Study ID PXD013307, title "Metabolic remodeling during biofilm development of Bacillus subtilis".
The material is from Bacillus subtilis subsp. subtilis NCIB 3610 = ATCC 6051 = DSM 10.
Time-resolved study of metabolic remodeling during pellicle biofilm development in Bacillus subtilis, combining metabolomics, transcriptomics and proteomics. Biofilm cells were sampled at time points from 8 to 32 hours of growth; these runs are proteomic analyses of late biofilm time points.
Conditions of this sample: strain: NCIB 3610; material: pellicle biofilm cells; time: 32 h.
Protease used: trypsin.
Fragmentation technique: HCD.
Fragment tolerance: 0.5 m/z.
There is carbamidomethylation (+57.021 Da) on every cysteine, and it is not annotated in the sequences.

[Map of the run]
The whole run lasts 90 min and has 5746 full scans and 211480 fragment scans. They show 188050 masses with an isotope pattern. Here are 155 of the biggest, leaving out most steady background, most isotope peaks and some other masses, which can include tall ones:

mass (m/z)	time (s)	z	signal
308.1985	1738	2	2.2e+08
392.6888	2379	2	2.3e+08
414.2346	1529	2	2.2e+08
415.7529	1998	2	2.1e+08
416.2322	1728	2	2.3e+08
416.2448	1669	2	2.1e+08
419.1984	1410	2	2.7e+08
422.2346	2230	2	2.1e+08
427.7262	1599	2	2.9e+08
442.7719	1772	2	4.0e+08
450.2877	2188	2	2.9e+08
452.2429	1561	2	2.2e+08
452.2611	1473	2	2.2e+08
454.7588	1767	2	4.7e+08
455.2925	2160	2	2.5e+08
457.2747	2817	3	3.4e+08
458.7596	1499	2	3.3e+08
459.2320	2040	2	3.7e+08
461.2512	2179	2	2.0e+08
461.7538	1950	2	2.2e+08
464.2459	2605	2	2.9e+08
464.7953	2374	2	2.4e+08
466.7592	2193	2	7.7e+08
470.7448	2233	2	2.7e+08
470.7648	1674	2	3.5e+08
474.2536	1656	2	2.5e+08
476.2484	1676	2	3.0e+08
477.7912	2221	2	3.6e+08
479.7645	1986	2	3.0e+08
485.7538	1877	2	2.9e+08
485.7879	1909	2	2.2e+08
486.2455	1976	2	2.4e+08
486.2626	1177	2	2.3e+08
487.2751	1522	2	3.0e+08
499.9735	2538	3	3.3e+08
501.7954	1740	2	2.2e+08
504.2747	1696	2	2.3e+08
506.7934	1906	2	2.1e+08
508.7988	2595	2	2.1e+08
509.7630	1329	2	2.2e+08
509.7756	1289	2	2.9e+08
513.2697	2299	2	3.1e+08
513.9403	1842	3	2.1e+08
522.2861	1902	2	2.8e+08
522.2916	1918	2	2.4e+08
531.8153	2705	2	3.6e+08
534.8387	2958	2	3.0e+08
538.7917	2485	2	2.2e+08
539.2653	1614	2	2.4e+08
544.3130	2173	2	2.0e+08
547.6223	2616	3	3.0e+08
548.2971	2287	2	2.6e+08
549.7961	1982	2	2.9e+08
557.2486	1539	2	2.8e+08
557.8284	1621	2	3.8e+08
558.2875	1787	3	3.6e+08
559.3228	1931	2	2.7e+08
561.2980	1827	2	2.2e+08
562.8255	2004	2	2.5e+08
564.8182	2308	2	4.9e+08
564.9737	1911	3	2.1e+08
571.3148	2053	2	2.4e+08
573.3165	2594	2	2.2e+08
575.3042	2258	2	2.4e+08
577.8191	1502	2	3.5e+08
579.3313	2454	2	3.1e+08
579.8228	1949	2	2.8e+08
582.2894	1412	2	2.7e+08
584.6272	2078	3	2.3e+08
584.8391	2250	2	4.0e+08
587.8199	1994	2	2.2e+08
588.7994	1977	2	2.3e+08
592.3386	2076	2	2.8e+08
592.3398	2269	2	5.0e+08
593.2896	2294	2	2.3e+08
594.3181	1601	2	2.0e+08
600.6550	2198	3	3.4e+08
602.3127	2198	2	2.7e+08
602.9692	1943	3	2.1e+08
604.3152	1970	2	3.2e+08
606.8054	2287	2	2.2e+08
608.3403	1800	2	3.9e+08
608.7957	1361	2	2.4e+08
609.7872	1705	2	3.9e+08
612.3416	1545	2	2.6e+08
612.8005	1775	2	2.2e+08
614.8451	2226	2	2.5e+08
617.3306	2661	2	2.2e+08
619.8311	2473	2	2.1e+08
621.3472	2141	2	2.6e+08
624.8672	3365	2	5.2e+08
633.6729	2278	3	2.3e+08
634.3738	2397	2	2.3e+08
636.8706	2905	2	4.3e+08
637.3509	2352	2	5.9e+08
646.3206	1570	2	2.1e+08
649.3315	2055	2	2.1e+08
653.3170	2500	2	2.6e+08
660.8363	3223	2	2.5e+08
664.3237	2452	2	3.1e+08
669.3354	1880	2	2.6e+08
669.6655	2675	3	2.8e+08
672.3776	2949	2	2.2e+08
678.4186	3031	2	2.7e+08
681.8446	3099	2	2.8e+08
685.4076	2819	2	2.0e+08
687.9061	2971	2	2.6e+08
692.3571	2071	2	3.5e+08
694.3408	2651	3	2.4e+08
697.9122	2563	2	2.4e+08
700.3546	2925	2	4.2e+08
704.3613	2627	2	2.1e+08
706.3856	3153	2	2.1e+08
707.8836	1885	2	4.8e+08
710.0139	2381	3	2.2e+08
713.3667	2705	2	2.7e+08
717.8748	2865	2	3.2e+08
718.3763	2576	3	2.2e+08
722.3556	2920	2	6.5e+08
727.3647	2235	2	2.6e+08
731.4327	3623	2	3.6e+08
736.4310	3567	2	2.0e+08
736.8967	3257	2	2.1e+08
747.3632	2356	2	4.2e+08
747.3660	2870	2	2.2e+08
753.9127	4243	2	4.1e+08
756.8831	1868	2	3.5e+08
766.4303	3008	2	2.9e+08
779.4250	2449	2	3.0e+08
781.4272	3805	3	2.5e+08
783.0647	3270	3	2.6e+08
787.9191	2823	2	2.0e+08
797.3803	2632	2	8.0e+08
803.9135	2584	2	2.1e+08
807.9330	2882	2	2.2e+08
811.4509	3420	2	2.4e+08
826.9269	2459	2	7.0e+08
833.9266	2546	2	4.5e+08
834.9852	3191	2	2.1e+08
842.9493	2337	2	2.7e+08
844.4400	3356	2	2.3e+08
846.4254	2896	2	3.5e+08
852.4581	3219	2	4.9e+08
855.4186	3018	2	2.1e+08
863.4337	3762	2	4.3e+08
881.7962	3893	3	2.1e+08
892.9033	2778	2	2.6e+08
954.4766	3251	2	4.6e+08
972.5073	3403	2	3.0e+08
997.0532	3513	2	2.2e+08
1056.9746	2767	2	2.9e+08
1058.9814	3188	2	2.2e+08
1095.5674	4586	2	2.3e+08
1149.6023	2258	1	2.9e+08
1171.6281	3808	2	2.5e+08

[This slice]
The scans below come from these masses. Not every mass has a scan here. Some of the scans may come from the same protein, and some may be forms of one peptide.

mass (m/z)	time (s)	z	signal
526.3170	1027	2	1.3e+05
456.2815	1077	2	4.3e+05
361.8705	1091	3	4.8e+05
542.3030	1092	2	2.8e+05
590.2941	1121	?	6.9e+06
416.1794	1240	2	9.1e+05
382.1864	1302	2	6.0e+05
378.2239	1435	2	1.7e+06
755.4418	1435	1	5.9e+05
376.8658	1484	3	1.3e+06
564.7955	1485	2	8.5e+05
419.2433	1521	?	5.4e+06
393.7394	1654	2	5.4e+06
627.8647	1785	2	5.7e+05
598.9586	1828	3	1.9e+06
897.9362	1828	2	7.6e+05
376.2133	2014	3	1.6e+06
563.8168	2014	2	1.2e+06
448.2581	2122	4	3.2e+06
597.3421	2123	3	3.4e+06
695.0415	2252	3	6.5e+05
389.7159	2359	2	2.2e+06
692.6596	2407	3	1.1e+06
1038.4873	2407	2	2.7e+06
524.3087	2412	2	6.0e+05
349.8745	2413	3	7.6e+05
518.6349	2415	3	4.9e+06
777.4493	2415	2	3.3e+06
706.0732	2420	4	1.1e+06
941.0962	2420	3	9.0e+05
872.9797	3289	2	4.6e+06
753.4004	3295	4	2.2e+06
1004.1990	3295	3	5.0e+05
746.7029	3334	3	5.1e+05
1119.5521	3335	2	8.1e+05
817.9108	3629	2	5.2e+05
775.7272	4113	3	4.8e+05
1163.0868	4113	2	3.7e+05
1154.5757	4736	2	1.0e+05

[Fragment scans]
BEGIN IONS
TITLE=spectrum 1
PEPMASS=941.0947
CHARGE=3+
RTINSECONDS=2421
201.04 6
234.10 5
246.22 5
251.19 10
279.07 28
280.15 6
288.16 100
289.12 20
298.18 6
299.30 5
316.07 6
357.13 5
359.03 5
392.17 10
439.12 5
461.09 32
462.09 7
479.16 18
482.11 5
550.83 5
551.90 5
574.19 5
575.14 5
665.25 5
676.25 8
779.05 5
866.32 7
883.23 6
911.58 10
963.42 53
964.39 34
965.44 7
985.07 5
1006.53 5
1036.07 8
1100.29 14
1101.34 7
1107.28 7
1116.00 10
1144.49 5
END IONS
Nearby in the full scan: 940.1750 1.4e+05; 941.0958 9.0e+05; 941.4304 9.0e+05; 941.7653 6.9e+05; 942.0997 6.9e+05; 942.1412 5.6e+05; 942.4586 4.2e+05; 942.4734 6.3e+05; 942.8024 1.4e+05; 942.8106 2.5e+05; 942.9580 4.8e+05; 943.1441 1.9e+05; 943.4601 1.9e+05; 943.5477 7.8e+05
Annotation:
mz,ion
288.16,y2 +IR
866.32,y7
963.42,y8 +P
482.11,y8^2
550.83,y9^2 +H
779.05,y14^2
911.58,y17^2 +GHA
985.07,y18^2 +F
279.07,b2 +YD
392.17,b3 +I
479.16,b4 +S
461.09,b4-H2O
574.19,b5-H2O
251.19,a2
462.09,b4-H2O iso1
964.39,y8 iso1
Ranked matches:
* YDISICTFGHAGDGNLHPTCTTDIR - 90%
Source protein: Glycolate oxidase subunit GlcD (glcD, P94535)

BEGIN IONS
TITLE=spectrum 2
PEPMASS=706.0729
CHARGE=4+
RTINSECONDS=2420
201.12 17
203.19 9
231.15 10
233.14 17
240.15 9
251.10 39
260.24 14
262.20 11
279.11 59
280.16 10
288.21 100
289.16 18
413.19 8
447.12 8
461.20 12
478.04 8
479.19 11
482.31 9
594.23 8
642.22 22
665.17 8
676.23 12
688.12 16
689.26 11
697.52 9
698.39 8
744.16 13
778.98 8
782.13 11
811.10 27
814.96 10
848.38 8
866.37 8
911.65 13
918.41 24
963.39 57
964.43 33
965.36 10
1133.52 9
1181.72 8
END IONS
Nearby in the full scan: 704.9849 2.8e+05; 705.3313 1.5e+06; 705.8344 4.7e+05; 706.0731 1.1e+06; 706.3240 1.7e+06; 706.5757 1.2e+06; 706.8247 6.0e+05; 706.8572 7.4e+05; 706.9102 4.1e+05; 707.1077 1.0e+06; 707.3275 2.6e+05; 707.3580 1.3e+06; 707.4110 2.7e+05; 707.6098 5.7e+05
The same neutral mass as scan 1, at another charge and at about the same time. Recurring here: scan 1's b2, b4, y2, y7, y8, y8^2, y14^2 and y17^2.
Annotation:
mz,ion
288.21,y2 +IR
866.37,y7
963.39,y8 +P
482.31,y8^2
778.98,y14^2
911.65,y17^2 +GHA
744.16,y20^3 +CTF
811.10,y22^3 +SI
279.11,b2 +YD
479.19,b4 +IS
461.20,b4-H2O
251.10,a2
848.38,y7-H2O or y23^3
964.43,y8 iso1
Ranked matches:
* YDISICTFGHAGDGNLHPTCTTDIR - 90%
Source protein: Glycolate oxidase subunit GlcD (glcD, P94535)

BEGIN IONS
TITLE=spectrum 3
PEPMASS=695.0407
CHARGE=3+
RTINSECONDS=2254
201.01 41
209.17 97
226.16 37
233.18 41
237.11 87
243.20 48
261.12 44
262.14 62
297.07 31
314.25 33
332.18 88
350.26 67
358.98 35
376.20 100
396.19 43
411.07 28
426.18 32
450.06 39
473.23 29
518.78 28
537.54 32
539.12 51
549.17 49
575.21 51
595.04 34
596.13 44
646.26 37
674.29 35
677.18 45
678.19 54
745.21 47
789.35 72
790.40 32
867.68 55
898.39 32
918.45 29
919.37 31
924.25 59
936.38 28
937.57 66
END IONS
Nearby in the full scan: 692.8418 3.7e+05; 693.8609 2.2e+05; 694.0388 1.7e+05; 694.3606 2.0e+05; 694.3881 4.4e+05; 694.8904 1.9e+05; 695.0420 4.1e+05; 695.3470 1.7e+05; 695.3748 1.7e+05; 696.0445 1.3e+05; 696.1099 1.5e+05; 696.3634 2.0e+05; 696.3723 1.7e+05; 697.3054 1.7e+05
Annotation:
mz,ion
789.35,y7
918.45,y8 +E
867.68,y15^2
924.25,y16^2 +L
237.11,b2 +HV
646.26,b6
919.37,b16^2
575.21,y5 or b5
790.40,y7 iso1
Ranked matches:
* HVLPQAVEYKETIEEAVK - 99%
Source protein: UDP-glucose 6-dehydrogenase YwqF (ywqF, P96718)

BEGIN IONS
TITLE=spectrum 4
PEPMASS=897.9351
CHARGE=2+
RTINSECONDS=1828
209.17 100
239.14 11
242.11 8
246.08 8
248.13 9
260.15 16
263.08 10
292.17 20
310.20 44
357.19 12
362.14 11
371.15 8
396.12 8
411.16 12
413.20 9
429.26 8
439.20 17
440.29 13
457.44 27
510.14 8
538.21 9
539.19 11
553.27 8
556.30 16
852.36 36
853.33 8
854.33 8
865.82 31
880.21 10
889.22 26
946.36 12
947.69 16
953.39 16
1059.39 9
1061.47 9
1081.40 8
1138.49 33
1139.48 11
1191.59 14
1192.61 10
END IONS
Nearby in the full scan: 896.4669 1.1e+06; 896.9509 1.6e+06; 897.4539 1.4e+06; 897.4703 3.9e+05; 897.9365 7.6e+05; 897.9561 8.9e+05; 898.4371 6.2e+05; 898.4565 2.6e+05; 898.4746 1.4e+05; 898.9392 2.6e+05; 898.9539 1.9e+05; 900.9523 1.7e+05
Annotation:
mz,ion
553.27,y4
852.36,y7 +PAM
953.39,y8 +T
1081.40,y9 +Q
1138.49,y10 +G
209.17,b2 +AH
310.20,b3 +T
457.44,b4 +F
556.30,b5 +V
292.17,b3-H2O
439.20,b4-H2O
538.21,b5-H2O
429.26,a4
889.22,parent-H2O^2
853.33,y7 iso1
1139.48,y10 iso1
Ranked matches:
* AHTFVTGQTPAMTYNR - 99%
Source protein: Glutathione-independent formaldehyde dehydrogenase (yycR, Q45604)

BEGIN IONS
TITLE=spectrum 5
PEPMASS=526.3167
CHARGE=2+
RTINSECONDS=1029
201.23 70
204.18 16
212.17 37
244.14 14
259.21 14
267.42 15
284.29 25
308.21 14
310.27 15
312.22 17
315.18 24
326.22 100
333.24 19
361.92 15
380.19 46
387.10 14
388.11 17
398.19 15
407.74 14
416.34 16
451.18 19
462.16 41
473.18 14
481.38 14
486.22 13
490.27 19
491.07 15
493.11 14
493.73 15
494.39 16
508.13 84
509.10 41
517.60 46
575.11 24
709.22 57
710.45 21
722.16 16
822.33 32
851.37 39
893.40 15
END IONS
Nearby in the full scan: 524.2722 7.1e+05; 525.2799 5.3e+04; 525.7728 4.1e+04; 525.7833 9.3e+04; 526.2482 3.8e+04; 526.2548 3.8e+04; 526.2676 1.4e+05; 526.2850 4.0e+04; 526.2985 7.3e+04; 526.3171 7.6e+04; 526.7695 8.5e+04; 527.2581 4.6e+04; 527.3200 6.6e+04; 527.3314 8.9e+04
Annotation: no assignments
Ranked matches: no peptide assigned

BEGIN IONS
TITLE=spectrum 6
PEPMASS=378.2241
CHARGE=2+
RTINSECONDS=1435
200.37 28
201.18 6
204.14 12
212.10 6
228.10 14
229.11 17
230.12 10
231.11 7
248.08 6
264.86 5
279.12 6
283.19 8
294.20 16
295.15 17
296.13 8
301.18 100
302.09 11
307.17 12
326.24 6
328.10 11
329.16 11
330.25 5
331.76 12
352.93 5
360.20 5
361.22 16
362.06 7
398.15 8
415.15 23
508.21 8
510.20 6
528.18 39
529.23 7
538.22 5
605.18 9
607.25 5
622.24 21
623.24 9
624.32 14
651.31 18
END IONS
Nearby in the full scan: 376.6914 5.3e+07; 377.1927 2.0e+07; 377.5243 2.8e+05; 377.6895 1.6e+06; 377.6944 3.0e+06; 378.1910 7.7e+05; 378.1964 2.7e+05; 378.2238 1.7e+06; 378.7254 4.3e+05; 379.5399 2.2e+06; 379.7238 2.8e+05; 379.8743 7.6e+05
Annotation:
mz,ion
204.14,y2 +GK
301.18,y3 +P
415.15,y4 +N
528.18,y5 +L
228.10,b2 +NI
283.19,y3-H2O
398.15,y4-NH3
624.32,y6-NH3
529.23,y5 iso1
Ranked matches:
* NILNPGK - 98%
Source protein: Glycolate oxidase subunit GlcD (glcD, P94535)

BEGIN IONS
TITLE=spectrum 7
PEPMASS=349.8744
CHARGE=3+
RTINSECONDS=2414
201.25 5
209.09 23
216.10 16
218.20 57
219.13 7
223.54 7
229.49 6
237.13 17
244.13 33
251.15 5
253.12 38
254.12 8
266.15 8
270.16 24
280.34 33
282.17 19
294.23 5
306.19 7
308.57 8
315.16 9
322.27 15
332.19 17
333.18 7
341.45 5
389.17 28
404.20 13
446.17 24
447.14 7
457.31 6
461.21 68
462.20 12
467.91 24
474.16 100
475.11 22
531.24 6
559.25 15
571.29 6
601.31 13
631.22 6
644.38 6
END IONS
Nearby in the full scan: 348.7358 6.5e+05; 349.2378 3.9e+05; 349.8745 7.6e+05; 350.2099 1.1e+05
Annotation:
mz,ion
218.20,y2 +AK
404.20,y3 +W
461.21,y4 +G
631.22,y6 +GL
467.91,y8^2 +RF
270.16,b2 +IR
209.09,b3^2 +F
474.16,b4 +G
294.23,b5^2 +L
644.38,b6 +G
253.12,b2-NH3
462.20,y4 iso1
475.11,b4 iso1
Ranked matches:
* IRFGLGWAK - 99%
Source protein: Glutathione-independent formaldehyde dehydrogenase (yycR, Q45604)

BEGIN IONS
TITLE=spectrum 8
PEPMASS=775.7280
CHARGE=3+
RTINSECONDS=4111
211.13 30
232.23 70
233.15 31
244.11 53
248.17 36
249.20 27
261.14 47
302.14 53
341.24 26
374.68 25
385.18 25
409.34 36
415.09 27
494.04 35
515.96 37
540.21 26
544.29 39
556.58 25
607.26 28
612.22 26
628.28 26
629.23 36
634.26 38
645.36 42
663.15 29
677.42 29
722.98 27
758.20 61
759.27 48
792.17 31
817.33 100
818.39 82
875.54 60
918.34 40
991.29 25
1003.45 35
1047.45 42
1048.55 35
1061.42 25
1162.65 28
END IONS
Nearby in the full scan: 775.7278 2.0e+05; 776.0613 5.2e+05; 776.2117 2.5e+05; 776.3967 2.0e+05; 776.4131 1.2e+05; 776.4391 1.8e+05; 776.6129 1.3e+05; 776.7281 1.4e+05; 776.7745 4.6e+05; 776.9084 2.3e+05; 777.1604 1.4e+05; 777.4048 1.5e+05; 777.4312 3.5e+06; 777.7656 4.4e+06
Annotation:
mz,ion
232.23,y2 +GR
494.04,y4 +FD
607.26,y5 +I
817.33,y7 +PL
409.34,y7^2
918.34,y8 +T
1047.45,y9 +E
628.28,b6
540.21,b5-NH3
248.17,a2
1048.55,y9 iso1
Ranked matches:
* QFPLAAYQDLMETPLIFDGR - 90%
Source protein: UDP-glucose 6-dehydrogenase YwqF (ywqF, P96718)

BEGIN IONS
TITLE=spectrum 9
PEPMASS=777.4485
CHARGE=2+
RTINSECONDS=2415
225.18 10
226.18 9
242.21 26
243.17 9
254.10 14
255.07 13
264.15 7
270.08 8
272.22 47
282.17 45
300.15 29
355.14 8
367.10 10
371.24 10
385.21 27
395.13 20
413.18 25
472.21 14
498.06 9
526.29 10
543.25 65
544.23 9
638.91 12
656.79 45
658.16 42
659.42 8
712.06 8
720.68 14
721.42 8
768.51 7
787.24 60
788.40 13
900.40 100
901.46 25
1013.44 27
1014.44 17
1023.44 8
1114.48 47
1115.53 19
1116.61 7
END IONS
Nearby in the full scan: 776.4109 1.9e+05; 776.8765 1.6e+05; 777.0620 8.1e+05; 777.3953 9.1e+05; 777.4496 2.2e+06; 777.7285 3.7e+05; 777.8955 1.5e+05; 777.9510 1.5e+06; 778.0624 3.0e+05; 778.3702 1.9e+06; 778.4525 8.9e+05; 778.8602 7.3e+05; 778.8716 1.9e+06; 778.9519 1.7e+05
Annotation:
mz,ion
272.22,y2 +PR
371.24,y3 +V
472.21,y4 +T
543.25,y5 +A
658.16,y6 +D
787.24,y7 +E
900.40,y8 +L
1013.44,y9 +I
1114.48,y10 +T
656.79,y12^2 +PT
242.21,b2 +LK
254.10,y2-H2O
526.29,y5-NH3
712.06,y13-H2O^2
225.18,b2-NH3
768.51,parent-H2O^2
544.23,y5 iso1
788.40,y7 iso1
901.46,y8 iso1
1014.44,y9 iso1
1115.53,y10 iso1
Ranked matches:
* LKPTTILEDATVPR - 99%
Source protein: Glycolate oxidase subunit GlcD (glcD, P94535)

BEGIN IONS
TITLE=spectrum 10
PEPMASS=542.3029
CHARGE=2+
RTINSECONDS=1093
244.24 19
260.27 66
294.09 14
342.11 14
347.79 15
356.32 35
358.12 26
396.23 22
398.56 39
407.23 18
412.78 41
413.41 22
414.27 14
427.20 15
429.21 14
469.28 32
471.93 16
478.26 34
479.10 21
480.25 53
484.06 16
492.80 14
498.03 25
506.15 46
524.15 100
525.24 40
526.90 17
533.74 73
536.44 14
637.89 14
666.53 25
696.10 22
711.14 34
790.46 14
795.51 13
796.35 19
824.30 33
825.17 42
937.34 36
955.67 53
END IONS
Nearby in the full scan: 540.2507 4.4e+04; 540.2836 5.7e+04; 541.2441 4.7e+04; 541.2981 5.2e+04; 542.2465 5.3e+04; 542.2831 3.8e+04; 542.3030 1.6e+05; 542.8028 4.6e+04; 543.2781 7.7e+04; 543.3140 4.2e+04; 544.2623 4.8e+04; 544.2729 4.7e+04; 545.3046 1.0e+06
Annotation:
mz,ion
260.27,y2 +LK
666.53,y6
795.51,y7 +E
398.56,y7^2
955.67,y8 +C
478.26,y8^2
711.14,b6
824.30,b7 +I
412.78,b7^2
937.34,b8 +L
356.32,b6^2 or y3-NH3
469.28,b8^2 or y8-H2O^2
Ranked matches:
* KCEHGVILK - 99%
Source protein: Glutathione-independent formaldehyde dehydrogenase (yycR, Q45604)

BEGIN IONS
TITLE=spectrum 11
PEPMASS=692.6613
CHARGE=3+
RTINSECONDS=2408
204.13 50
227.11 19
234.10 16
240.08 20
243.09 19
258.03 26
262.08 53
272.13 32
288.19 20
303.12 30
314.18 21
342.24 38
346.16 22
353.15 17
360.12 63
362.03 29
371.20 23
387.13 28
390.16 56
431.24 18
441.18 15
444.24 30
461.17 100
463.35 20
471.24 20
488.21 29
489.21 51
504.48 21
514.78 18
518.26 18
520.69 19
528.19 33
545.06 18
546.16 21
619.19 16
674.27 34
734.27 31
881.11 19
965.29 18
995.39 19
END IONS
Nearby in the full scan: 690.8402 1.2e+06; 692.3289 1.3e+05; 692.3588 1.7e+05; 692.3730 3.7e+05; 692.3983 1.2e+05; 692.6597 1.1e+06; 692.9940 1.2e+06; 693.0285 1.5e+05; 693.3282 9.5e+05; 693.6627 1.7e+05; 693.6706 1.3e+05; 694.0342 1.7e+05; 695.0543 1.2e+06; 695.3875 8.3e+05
Annotation:
mz,ion
303.12,y3 +AGR
619.19,y6 +DSN
734.27,y7 +D
441.18,y8^2 +F
995.39,y9 +N
258.03,b2 +EQ
371.20,b3 +L
240.08,b2-H2O
353.15,b3-H2O
Ranked matches:
* EQLIQVSGPENFDDSNAGR - 90%
Source protein: Glycolate oxidase subunit GlcD (glcD, P94535)

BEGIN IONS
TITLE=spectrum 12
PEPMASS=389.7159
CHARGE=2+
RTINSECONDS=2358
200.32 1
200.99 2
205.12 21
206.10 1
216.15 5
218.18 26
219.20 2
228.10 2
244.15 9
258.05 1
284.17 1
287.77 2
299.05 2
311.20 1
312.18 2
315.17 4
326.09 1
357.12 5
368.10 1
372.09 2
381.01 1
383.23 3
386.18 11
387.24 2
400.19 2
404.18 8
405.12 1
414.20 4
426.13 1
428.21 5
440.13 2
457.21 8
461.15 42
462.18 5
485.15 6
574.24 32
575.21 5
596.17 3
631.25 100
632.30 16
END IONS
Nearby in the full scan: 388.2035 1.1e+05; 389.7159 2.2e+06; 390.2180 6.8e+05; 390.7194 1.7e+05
Compared with scan 7, the neutral mass is about 269.18 Da lighter. Recurring here: that scan's y2, y3, y4 and y6. Moved by the same mass: scan 7's b4 to 205.12 (b2 here).
Annotation:
mz,ion
218.18,y2 +AK
404.18,y3 +W
461.15,y4 +G
574.24,y5 +L
287.77,y5^2
631.25,y6 +G
205.12,b2 +FG
386.18,y3-H2O
357.12,b4-H2O
405.12,y3 iso1
462.18,y4 iso1
575.21,y5 iso1
Ranked matches:
* FGLGWAK - 98%
Source protein: Glutathione-independent formaldehyde dehydrogenase (yycR, Q45604)

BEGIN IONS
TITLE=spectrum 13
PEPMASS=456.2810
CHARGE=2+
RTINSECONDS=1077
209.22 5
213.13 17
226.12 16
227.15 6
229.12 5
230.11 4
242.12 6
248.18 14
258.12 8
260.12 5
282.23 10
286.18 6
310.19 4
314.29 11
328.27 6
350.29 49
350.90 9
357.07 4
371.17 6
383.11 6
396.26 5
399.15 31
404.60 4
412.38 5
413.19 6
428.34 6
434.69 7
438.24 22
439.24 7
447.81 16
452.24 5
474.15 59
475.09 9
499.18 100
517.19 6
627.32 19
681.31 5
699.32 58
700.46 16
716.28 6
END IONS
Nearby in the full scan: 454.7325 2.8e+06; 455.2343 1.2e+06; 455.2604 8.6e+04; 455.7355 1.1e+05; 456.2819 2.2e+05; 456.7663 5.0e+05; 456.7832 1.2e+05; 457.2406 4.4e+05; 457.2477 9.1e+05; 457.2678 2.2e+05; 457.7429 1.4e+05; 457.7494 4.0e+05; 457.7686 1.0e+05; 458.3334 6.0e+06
Annotation:
mz,ion
248.18,y2 +TK
474.15,y4 +PE
699.32,y6 +PK
350.29,y6^2
213.13,b2 +LV
310.19,b3 +P
438.24,b4 +K
681.31,y6-H2O
282.23,a3
439.24,b4 iso1
475.09,y4 iso1
700.46,y6 iso1
Ranked matches:
* LVPKPETK - 98%
Source protein: Glycolate oxidase subunit GlcD (glcD, P94535)

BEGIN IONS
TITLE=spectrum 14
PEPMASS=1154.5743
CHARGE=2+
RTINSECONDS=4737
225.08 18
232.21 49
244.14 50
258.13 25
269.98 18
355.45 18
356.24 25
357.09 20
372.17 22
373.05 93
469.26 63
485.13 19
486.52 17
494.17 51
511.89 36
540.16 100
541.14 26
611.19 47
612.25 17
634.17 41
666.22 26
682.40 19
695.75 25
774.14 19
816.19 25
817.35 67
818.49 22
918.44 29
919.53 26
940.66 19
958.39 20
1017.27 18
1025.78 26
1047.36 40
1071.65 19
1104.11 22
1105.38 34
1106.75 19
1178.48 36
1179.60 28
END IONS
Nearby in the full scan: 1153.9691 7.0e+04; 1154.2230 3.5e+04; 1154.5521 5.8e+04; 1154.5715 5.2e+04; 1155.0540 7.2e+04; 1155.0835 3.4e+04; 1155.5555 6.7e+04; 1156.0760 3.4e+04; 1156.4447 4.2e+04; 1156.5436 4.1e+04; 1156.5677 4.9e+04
Relative to scan 8, the neutral mass is about 17.03 Da lighter. Recurring here: that scan's y2, y4, y7, y8 and y9. Moved by the same mass: that scan's b6 to 611.19.
Annotation:
mz,ion
232.21,y2 +GR
494.17,y4 +FD
817.35,y7 +PLI
918.44,y8 +T
1047.36,y9 +E
1178.48,y10 +M
1025.78,y18^2
356.24,b3 +[Gln->pyro-Glu]-QFP
469.26,b4 +L
540.16,b5 +A
611.19,b6 +A
1017.27,b9 +YQD
541.14,b5 iso1
612.25,b6 iso1
818.49,y7 iso1
1179.60,y10 iso1
Ranked matches:
* [Gln->pyro-Glu]-QFPLAAYQDLMETPLIFDGR - 99%
Source protein: UDP-glucose 6-dehydrogenase YwqF (ywqF, P96718)

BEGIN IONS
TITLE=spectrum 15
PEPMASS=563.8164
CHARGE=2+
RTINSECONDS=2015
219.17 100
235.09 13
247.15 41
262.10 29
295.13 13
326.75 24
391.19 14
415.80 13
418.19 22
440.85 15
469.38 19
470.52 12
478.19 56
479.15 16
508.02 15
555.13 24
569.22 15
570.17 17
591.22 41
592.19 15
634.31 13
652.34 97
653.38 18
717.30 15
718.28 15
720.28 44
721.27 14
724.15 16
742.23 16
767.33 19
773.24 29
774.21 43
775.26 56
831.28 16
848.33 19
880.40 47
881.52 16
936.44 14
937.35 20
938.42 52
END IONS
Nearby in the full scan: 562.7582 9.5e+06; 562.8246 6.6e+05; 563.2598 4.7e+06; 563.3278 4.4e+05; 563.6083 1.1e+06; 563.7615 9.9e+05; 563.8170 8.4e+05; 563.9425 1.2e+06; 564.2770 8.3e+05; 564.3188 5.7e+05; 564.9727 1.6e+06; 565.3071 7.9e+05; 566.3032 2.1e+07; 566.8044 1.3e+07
Annotation:
mz,ion
418.19,y4
652.34,y6 +PH
326.75,y6^2
767.33,y7 +D
880.40,y8 +I
440.85,y8^2
247.15,b2 +FV
634.31,y6-H2O
219.17,a2
653.38,y6 iso1
881.52,y8 iso1
Ranked matches:
* FVIDPHGTLK - 99%
Source protein: Glutathione-independent formaldehyde dehydrogenase (yycR, Q45604)

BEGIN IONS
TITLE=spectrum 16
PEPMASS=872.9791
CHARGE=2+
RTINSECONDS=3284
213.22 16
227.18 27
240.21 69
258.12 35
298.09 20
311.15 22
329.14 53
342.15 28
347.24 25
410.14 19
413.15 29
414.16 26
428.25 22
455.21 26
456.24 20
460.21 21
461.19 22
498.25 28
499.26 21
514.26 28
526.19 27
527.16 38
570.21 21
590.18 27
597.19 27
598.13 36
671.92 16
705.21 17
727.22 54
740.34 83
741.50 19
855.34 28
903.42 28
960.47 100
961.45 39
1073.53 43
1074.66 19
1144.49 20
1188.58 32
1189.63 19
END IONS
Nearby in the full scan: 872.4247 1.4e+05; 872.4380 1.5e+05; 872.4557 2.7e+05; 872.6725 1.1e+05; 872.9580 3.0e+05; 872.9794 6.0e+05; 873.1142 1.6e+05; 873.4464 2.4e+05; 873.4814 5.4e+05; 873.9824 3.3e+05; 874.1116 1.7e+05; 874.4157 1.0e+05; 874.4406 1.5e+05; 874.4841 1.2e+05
Annotation:
mz,ion
514.26,y4
740.34,y6 +PE
903.42,y7 +Y
960.47,y8 +G
1073.53,y9 +I
1188.58,y10 +D
258.12,b3 +GTV
329.14,b4 +A
428.25,b5 +V
311.15,b4-H2O
410.14,b5-H2O
741.50,y6 iso1
961.45,y8 iso1
1074.66,y9 iso1
1189.63,y10 iso1
Ranked matches:
* GTVAVEDIGYPELILR - 99%
Source protein: Glutathione-independent formaldehyde dehydrogenase (yycR, Q45604)

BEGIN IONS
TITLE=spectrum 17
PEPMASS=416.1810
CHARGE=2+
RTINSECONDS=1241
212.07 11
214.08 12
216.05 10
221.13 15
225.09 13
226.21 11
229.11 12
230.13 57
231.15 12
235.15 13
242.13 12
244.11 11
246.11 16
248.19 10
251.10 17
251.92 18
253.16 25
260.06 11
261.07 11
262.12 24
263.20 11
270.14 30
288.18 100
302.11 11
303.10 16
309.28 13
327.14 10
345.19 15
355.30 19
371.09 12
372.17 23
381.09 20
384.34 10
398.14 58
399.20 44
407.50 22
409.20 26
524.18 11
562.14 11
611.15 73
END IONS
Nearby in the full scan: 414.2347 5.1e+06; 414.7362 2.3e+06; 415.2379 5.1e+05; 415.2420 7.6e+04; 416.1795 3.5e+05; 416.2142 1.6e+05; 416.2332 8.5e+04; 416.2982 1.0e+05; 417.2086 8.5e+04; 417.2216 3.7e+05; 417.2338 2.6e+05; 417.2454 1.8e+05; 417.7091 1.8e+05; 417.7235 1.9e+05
Annotation:
mz,ion
262.12,y2 +DK
409.20,y3 +F
524.18,y4 +D
611.15,y5 +S
221.13,b2 +GY
Ranked matches:
* GYSDFDK - 80%
Source protein: Glutathione-independent formaldehyde dehydrogenase (yycR, Q45604), if the peptide is right

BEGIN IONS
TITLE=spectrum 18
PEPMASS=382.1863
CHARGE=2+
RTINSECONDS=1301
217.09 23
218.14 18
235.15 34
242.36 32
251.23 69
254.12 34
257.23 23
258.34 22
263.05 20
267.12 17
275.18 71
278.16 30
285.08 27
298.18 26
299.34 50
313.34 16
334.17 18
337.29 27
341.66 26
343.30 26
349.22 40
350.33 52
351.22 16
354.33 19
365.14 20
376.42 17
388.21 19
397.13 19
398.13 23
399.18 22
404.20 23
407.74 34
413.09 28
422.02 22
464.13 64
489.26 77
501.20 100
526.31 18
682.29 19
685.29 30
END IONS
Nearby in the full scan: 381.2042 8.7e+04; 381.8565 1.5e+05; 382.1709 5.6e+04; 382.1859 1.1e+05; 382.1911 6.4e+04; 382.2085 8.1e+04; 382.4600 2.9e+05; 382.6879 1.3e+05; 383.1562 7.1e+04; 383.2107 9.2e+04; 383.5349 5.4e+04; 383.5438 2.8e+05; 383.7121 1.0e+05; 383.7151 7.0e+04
Annotation:
mz,ion
278.16,y2 +MK
349.22,y3 +A
464.13,y4 +D
397.13,b4-H2O
Ranked matches:
* EGIDAMK - 65%
Source protein: Glycolate oxidase subunit GlcD (glcD, P94535), if the peptide is right

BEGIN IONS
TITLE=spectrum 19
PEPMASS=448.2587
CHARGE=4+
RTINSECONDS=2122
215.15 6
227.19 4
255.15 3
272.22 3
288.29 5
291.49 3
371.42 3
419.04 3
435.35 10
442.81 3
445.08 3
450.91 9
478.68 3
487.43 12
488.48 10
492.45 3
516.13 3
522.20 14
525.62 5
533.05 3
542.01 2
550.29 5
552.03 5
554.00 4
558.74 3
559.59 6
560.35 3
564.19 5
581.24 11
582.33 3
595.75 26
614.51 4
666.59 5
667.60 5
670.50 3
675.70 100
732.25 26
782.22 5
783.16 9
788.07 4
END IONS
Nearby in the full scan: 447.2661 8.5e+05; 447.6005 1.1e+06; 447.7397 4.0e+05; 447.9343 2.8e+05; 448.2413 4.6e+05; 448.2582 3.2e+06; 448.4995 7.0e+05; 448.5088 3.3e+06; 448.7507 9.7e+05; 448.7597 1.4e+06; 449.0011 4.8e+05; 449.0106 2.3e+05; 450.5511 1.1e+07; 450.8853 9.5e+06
Annotation:
mz,ion
272.22,y2 +PR
581.24,y5 +PIV
487.43,y8^2 +HRV
552.03,y9^2 +E
595.75,y10^2 +S
675.70,y11^2 +C
450.91,y11^3
732.25,y12^2 +I
522.20,y13^3 +T
227.19,b2 +IL
255.15,y2-NH3
582.33,y5 iso1
Ranked matches:
* ILTICSEHRVPIVPR - 99%
Source protein: Glycolate oxidase subunit GlcD (glcD, P94535)

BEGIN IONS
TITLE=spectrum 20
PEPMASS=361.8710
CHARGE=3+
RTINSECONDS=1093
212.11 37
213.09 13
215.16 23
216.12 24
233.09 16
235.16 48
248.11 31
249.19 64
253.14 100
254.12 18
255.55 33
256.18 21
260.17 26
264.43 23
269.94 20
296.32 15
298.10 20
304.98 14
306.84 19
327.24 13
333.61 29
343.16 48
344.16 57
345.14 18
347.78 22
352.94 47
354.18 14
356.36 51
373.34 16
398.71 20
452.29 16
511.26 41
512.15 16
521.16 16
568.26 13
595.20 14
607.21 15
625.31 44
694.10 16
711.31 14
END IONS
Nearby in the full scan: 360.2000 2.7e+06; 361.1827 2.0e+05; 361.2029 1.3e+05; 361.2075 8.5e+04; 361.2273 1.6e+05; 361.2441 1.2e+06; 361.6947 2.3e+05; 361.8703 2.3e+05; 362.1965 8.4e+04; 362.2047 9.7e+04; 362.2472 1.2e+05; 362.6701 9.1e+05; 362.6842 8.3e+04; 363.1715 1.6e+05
The same neutral mass as scan 10, at another charge and at about the same time. Shared peaks include scan 10's b6, y2 and y7^2.
Annotation:
mz,ion
260.17,y2 +LK
373.34,y3 +I
333.61,y6^2 +HGV
398.71,y7^2 +E
306.84,b5^2
711.31,b6 +V
Ranked matches:
* KCEHGVILK - 98%
Source protein: Glutathione-independent formaldehyde dehydrogenase (yycR, Q45604)

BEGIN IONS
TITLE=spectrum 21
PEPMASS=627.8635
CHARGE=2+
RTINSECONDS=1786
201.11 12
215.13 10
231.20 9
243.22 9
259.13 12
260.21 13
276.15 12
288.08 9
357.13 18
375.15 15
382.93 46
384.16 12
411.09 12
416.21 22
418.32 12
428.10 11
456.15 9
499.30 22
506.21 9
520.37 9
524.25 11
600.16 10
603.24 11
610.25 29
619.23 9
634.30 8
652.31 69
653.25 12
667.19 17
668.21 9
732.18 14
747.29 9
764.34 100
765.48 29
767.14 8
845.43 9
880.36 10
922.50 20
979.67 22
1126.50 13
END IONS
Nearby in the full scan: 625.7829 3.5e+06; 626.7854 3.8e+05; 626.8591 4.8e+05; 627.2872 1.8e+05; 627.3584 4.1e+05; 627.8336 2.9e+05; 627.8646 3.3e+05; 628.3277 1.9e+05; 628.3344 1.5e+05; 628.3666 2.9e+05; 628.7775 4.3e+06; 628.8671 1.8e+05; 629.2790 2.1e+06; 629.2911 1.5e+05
Against scan 15, this peptide measures about 128.09 Da heavier. The peaks in common include that scan's y4, y6, y7 and y8. Shifted by that mass: that scan's b2 to 375.15 (b3 here).
Annotation:
mz,ion
260.21,y2 +LK
418.32,y4 +GT
652.31,y6 +PH
767.14,y7 +D
880.36,y8 +I
979.67,y9 +V
1126.50,y10 +F
276.15,b2 +KF
375.15,b3 +V
603.24,b5 +ID
243.22,y2-NH3
634.30,y6-H2O
259.13,b2-NH3
357.13,b3-H2O
653.25,y6 iso1
Ranked matches:
* KFVIDPHGTLK - 99%
Source protein: Glutathione-independent formaldehyde dehydrogenase (yycR, Q45604)

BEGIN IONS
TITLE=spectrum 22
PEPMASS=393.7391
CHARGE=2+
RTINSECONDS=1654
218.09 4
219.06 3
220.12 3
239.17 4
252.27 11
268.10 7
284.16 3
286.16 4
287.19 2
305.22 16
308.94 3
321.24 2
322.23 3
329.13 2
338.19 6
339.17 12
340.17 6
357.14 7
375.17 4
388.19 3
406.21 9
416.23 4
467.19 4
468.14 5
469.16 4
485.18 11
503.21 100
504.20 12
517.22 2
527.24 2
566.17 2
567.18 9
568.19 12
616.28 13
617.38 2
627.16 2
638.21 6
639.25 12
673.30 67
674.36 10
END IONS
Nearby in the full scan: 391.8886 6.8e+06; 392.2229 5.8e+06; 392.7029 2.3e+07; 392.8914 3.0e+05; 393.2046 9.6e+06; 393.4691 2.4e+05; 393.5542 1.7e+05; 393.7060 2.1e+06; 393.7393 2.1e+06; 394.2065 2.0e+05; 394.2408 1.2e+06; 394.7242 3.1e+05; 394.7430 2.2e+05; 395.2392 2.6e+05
Annotation:
mz,ion
218.09,y2 +AK
305.22,y3 +S
406.21,y4 +T
503.21,y5 +P
252.27,y5^2
616.28,y6 +L
673.30,y7 +G
284.16,b3 +IGL
388.19,y4-H2O
485.18,y5-H2O
504.20,y5 iso1
617.38,y6 iso1
674.36,y7 iso1
Ranked matches:
* IGLPTSAK - 99%
Source protein: Glycolate oxidase subunit GlcD (glcD, P94535)

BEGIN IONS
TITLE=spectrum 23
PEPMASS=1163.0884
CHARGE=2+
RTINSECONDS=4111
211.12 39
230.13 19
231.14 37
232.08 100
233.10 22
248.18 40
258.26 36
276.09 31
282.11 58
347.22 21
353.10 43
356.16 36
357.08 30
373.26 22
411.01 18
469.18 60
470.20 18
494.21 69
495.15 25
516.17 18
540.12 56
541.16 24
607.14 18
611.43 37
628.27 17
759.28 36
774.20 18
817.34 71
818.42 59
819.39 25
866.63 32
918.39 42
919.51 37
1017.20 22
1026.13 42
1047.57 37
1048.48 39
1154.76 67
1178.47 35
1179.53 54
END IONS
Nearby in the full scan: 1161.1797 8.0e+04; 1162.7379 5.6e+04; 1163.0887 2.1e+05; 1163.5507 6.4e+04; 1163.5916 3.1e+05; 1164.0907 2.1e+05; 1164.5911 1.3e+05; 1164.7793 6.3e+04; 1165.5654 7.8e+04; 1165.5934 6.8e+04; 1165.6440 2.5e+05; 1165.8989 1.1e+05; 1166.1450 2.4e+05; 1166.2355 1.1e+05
Same neutral mass as scan 8, at another charge and at about the same time. The peaks in common include that scan's b6, y2, y4, y5, y7, y8 and y9.
Annotation:
mz,ion
232.08,y2 +GR
347.22,y3 +D
494.21,y4 +F
607.14,y5 +I
817.34,y7 +PL
918.39,y8 +T
1047.57,y9 +E
1178.47,y10 +M
276.09,b2 +QF
373.26,b3 +P
628.27,b6 +LAA
356.16,b3-NH3
469.18,b4-NH3
774.20,b7-NH3
248.18,a2
470.20,b4-NH3 iso1
495.15,y4 iso1
Ranked matches:
* QFPLAAYQDLMETPLIFDGR - 99%
Source protein: UDP-glucose 6-dehydrogenase YwqF (ywqF, P96718)

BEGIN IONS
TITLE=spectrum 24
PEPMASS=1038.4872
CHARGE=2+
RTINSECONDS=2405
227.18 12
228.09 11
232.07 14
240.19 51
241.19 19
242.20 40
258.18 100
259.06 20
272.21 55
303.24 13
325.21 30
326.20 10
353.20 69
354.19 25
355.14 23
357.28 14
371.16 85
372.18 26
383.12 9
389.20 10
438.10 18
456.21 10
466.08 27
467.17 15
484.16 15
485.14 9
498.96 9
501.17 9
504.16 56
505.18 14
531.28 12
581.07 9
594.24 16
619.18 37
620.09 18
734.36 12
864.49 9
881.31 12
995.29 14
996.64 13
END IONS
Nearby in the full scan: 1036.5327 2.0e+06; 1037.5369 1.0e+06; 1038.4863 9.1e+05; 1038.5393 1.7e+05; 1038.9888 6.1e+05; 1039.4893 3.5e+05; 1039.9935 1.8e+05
Same neutral mass as scan 11, at another charge and at about the same time. The peaks in common include that scan's b2, b3, y3, y6, y7 and y9.
Annotation:
mz,ion
232.07,y2 +GR
303.24,y3 +A
504.16,y5 +SN
619.18,y6 +D
734.36,y7 +D
881.31,y8 +F
995.29,y9 +N
258.18,b2 +EQ
371.16,b3 +L
484.16,b4 +I
353.20,b3-H2O
594.24,b5-H2O
456.21,a4
372.18,b3 iso1
505.18,y5 iso1
620.09,y6 iso1
Ranked matches:
* EQLIQVSGPENFDDSNAGR - 99%
Source protein: Glycolate oxidase subunit GlcD (glcD, P94535)

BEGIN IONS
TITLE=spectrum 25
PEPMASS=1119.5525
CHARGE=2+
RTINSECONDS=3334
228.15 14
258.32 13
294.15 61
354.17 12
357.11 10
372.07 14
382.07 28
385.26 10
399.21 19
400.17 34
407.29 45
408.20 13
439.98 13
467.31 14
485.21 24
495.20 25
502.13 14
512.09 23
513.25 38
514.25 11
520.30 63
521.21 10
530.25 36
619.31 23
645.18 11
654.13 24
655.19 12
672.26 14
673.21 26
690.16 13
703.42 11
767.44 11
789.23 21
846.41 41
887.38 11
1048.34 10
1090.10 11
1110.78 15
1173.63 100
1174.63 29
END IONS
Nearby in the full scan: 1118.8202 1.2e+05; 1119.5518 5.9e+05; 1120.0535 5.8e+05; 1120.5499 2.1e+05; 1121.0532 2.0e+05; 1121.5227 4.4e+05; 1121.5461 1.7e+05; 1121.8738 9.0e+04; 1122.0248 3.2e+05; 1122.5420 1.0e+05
Annotation:
mz,ion
294.15,y2 +FK
407.29,y3 +L
520.30,y4 +L
619.31,y5 +V
846.41,y8 +GGL
1173.63,y11 +PTE
530.25,b6
690.16,b7 +C
399.21,b5-H2O
400.17,b5-NH3
513.25,b6-NH3
672.26,b7-H2O
673.21,b7-NH3
887.38,b10-H2O
1048.34,b11-NH3
502.13,a6
1110.78,parent-H2O^2
408.20,y3 iso1
514.25,b6-NH3 iso1
521.21,y4 iso1
1174.63,y11 iso1
Ranked matches:
* GSGTNLCGGTCPTEGGLVLLFK - 90%
Source protein: Glycolate oxidase subunit GlcD (glcD, P94535)

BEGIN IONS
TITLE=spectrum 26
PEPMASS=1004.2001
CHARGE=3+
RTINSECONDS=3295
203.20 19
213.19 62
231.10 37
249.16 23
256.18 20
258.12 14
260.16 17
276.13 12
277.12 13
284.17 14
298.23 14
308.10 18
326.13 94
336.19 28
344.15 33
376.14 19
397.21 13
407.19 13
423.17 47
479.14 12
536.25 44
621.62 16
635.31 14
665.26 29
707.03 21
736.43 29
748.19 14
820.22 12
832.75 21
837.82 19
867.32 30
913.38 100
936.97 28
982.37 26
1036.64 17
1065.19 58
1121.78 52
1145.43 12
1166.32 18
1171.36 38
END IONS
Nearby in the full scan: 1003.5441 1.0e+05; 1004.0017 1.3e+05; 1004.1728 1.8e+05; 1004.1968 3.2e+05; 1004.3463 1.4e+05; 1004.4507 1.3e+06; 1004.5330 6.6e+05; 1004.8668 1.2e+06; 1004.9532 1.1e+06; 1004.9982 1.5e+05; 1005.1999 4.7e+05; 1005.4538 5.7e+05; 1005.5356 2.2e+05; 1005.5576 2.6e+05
Annotation:
mz,ion
260.16,y2 +IK
407.19,y3 +F
536.25,y4 +E
635.31,y5 +V
1036.64,y18^2
1065.19,y19^2 +G
1121.78,y20^2 +L
748.19,y20^3
1171.36,y21^2 +V
913.38,y25^3
936.97,y26^3 +A
203.20,b2 +TT
256.18,b3-H2O
837.82,y23^3 or y15-H2O^2
Ranked matches:
* TTAPEGLVLGHEITGEVIETGRDVEFIK - 90%
Source protein: Glutathione-independent formaldehyde dehydrogenase (yycR, Q45604)

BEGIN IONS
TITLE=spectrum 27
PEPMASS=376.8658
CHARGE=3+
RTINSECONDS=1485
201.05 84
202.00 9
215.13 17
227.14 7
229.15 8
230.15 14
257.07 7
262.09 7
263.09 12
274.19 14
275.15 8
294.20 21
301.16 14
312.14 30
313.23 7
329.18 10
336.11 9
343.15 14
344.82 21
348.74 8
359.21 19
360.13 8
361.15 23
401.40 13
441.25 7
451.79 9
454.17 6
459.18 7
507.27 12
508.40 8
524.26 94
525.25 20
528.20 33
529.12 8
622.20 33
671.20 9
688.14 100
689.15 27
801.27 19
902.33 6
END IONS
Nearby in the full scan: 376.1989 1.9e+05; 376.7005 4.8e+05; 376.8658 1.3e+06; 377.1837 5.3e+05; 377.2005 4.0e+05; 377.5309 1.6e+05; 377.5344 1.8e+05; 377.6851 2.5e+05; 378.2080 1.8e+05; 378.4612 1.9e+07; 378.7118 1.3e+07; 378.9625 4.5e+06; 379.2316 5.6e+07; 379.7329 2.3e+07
Relative to scan 19, this peptide measures about 661.43 Da lighter. The peaks in common include that scan's b2. Moved by the same mass, divided by the ion's charge: scan 19's y11^3 to 230.15 (y5^3 here), y12^2 to 401.40 (y6^2 here).
Annotation:
mz,ion
312.14,y2 +HR
528.20,y4 +SE
688.14,y5 +C
230.15,y5^3
801.27,y6 +I
401.40,y6^2
902.33,y7 +T
451.79,y7^2
227.14,b2 +IL
441.25,b4 +TI
301.16,b5^2 +C
671.20,y5-NH3
344.82,b6^2 or y5^2
529.12,y4 iso1
689.15,y5 iso1
Ranked matches:
* ILTICSEHR - 99%
Source protein: Glycolate oxidase subunit GlcD (glcD, P94535)

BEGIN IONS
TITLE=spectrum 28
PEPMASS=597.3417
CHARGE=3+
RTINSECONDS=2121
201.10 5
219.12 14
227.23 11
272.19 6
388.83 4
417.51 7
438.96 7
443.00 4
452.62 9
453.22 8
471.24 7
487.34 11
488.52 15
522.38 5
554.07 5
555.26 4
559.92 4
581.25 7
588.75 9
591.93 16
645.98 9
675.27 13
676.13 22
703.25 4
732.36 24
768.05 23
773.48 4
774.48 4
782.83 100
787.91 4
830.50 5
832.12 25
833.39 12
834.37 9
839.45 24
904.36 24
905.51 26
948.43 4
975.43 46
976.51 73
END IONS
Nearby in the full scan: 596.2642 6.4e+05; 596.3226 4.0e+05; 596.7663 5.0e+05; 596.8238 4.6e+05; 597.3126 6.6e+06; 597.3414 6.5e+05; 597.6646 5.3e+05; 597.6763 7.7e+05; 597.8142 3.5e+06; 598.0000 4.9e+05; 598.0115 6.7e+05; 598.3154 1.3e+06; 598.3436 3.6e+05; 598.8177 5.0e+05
The same neutral mass as scan 19, in a different charge state and at about the same time. Shared peaks include scan 19's b2, y2, y5, y8^2, y11^2 and y12^2.
Annotation:
mz,ion
272.19,y2 +PR
581.25,y5 +PIV
487.34,y8^2 +HRV
675.27,y11^2 +CSE
732.36,y12^2 +I
488.52,y12^3
782.83,y13^2 +T
839.45,y14^2 +L
559.92,y14^3
227.23,b2 +IL
773.48,y13-H2O^2
Ranked matches:
* ILTICSEHRVPIVPR - 99%
Source protein: Glycolate oxidase subunit GlcD (glcD, P94535)

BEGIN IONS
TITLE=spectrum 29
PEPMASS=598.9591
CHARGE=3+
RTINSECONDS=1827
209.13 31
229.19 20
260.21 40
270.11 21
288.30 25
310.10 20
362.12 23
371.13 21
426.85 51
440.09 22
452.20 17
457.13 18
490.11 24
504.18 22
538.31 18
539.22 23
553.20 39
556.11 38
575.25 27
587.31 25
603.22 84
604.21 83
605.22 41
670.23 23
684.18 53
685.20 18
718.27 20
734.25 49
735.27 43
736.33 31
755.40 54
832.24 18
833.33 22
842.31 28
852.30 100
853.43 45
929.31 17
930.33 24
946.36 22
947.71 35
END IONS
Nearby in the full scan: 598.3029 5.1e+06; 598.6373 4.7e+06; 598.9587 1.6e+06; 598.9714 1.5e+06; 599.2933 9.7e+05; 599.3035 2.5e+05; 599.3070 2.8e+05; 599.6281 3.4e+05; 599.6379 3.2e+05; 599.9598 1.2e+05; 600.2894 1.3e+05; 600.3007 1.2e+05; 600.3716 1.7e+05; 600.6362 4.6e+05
Same neutral mass as scan 4, at another charge and at about the same time. The peaks in common include that scan's b2, b3, b4, y4 and y7.
Annotation:
mz,ion
452.20,y3 +YNR
553.20,y4 +T
684.18,y5 +M
755.40,y6 +A
852.30,y7 +P
426.85,y7^2
670.23,y12^2
575.25,y15^3 +HTF
209.13,b2 +AH
310.10,b3 +T
457.13,b4 +F
229.19,b4^2
842.31,b8
556.11,b5 or b11^2
685.20,y5 iso1
853.43,y7 iso1
Ranked matches:
* AHTFVTGQTPAMTYNR - 99%
Source protein: Glutathione-independent formaldehyde dehydrogenase (yycR, Q45604)

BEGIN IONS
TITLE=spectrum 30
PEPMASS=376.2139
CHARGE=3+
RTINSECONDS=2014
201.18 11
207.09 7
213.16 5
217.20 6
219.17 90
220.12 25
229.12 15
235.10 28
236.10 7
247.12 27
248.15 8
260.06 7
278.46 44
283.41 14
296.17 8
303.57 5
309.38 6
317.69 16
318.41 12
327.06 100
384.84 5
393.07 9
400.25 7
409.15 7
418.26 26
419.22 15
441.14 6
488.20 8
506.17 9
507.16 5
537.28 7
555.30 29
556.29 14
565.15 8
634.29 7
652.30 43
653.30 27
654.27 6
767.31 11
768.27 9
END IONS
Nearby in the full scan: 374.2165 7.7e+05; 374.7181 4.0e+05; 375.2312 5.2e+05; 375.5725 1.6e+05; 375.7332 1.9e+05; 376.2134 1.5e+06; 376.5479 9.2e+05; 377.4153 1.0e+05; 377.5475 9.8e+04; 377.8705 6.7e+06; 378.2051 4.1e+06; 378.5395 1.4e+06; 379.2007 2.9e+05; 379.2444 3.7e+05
Same neutral mass as scan 15, in a different charge state and at about the same time. The peaks in common include scan 15's b2, y4, y6, y6^2 and y7.
Annotation:
mz,ion
260.06,y2 +LK
418.26,y4 +GT
555.30,y5 +H
278.46,y5^2
652.30,y6 +P
327.06,y6^2
767.31,y7 +D
247.12,b2 +FV
400.25,y4-H2O
537.28,y5-H2O
317.69,y6-H2O^2
229.12,b2-H2O
219.17,a2
556.29,y5 iso1
Ranked matches:
* FVIDPHGTLK - 99%
Source protein: Glutathione-independent formaldehyde dehydrogenase (yycR, Q45604)

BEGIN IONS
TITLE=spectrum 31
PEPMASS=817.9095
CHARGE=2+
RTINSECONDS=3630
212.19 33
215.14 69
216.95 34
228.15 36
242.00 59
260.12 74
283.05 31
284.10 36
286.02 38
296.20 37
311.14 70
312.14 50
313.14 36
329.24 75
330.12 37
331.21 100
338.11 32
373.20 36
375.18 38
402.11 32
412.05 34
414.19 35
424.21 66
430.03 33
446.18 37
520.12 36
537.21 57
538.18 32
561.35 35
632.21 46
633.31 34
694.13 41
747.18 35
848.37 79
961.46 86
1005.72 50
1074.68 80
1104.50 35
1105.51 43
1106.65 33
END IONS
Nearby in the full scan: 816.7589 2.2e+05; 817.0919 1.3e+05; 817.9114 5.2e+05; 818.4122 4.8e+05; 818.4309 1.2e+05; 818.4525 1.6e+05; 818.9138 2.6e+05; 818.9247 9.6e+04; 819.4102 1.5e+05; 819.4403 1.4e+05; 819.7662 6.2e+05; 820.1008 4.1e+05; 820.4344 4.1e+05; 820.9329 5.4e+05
Annotation:
mz,ion
260.12,y2 +IK
375.18,y3 +D
446.18,y4 +A
632.21,y5 +W
747.18,y6 +D
848.37,y7 +T
961.46,y8 +L
1074.68,y9 +I
331.21,b4
430.03,b5 +V
242.00,b3-H2O
Ranked matches:
* GSDAVMILTDWADIK - 99%
Source protein: UDP-glucose 6-dehydrogenase YwqF (ywqF, P96718)

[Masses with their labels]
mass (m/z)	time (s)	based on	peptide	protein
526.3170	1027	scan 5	unknown	-
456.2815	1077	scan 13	LVPKPETK	glcD
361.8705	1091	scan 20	KCEHGVILK	yycR
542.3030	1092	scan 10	KCEHGVILK	yycR
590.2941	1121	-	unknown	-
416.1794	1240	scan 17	GYSDFDK (uncertain)	yycR, if the peptide is right
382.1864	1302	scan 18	EGIDAMK (uncertain)	glcD, if the peptide is right
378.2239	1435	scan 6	NILNPGK	glcD
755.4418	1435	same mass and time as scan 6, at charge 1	NILNPGK	glcD
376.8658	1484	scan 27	ILTICSEHR	glcD
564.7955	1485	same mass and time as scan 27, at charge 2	ILTICSEHR	glcD
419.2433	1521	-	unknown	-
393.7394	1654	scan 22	IGLPTSAK	glcD
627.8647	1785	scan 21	KFVIDPHGTLK	yycR
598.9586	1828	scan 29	AHTFVTGQTPAMTYNR	yycR
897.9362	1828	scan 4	AHTFVTGQTPAMTYNR	yycR
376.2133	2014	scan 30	FVIDPHGTLK	yycR
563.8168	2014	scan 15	FVIDPHGTLK	yycR
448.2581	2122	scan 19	ILTICSEHRVPIVPR	glcD
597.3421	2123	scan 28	ILTICSEHRVPIVPR	glcD
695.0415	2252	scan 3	HVLPQAVEYKETIEEAVK	ywqF
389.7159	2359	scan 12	FGLGWAK	yycR
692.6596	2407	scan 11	EQLIQVSGPENFDDSNAGR	glcD
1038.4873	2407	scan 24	EQLIQVSGPENFDDSNAGR	glcD
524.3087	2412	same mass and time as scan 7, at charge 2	IRFGLGWAK	yycR
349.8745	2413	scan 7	IRFGLGWAK	yycR
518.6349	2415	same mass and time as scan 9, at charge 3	LKPTTILEDATVPR	glcD
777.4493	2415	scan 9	LKPTTILEDATVPR	glcD
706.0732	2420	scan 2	YDISICTFGHAGDGNLHPTCTTDIR	glcD
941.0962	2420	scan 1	YDISICTFGHAGDGNLHPTCTTDIR	glcD
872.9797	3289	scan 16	GTVAVEDIGYPELILR	yycR
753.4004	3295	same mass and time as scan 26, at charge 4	TTAPEGLVLGHEITGEVIETGRDVEFIK	yycR
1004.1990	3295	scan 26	TTAPEGLVLGHEITGEVIETGRDVEFIK	yycR
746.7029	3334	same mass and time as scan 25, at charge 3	GSGTNLCGGTCPTEGGLVLLFK	glcD
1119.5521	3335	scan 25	GSGTNLCGGTCPTEGGLVLLFK	glcD
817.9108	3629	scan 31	GSDAVMILTDWADIK	ywqF
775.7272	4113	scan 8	QFPLAAYQDLMETPLIFDGR	ywqF
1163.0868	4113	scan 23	QFPLAAYQDLMETPLIFDGR	ywqF
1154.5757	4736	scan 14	[Gln->pyro-Glu]-QFPLAAYQDLMETPLIFDGR	ywqF

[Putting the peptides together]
- Scans 1, 2, 6, 9, 11, 13, 19, 22, 24, 25, 27 and 28: 9 peptides of Glycolate oxidase subunit GlcD (glcD, P94535). These scans cover residues 8-26, 56-92, 213-220, 267-274, 333-346, 363-387 and 450-456 of its 470 residues. Scan 18 may belong here too.
- Scans 3, 8, 14, 23 and 31: 3 peptides of UDP-glucose 6-dehydrogenase YwqF (ywqF, P96718). These scans cover residues 358-410 of its 440 residues.
- Scans 4, 7, 10, 12, 15, 16, 20, 21, 26, 29 and 30: 8 peptides of Glutathione-independent formaldehyde dehydrogenase (yycR, Q45604). These scans cover residues 18-33, 46-54, 72-99, 333-357 and 398-408 of its 408 residues. Scan 17 may belong here too.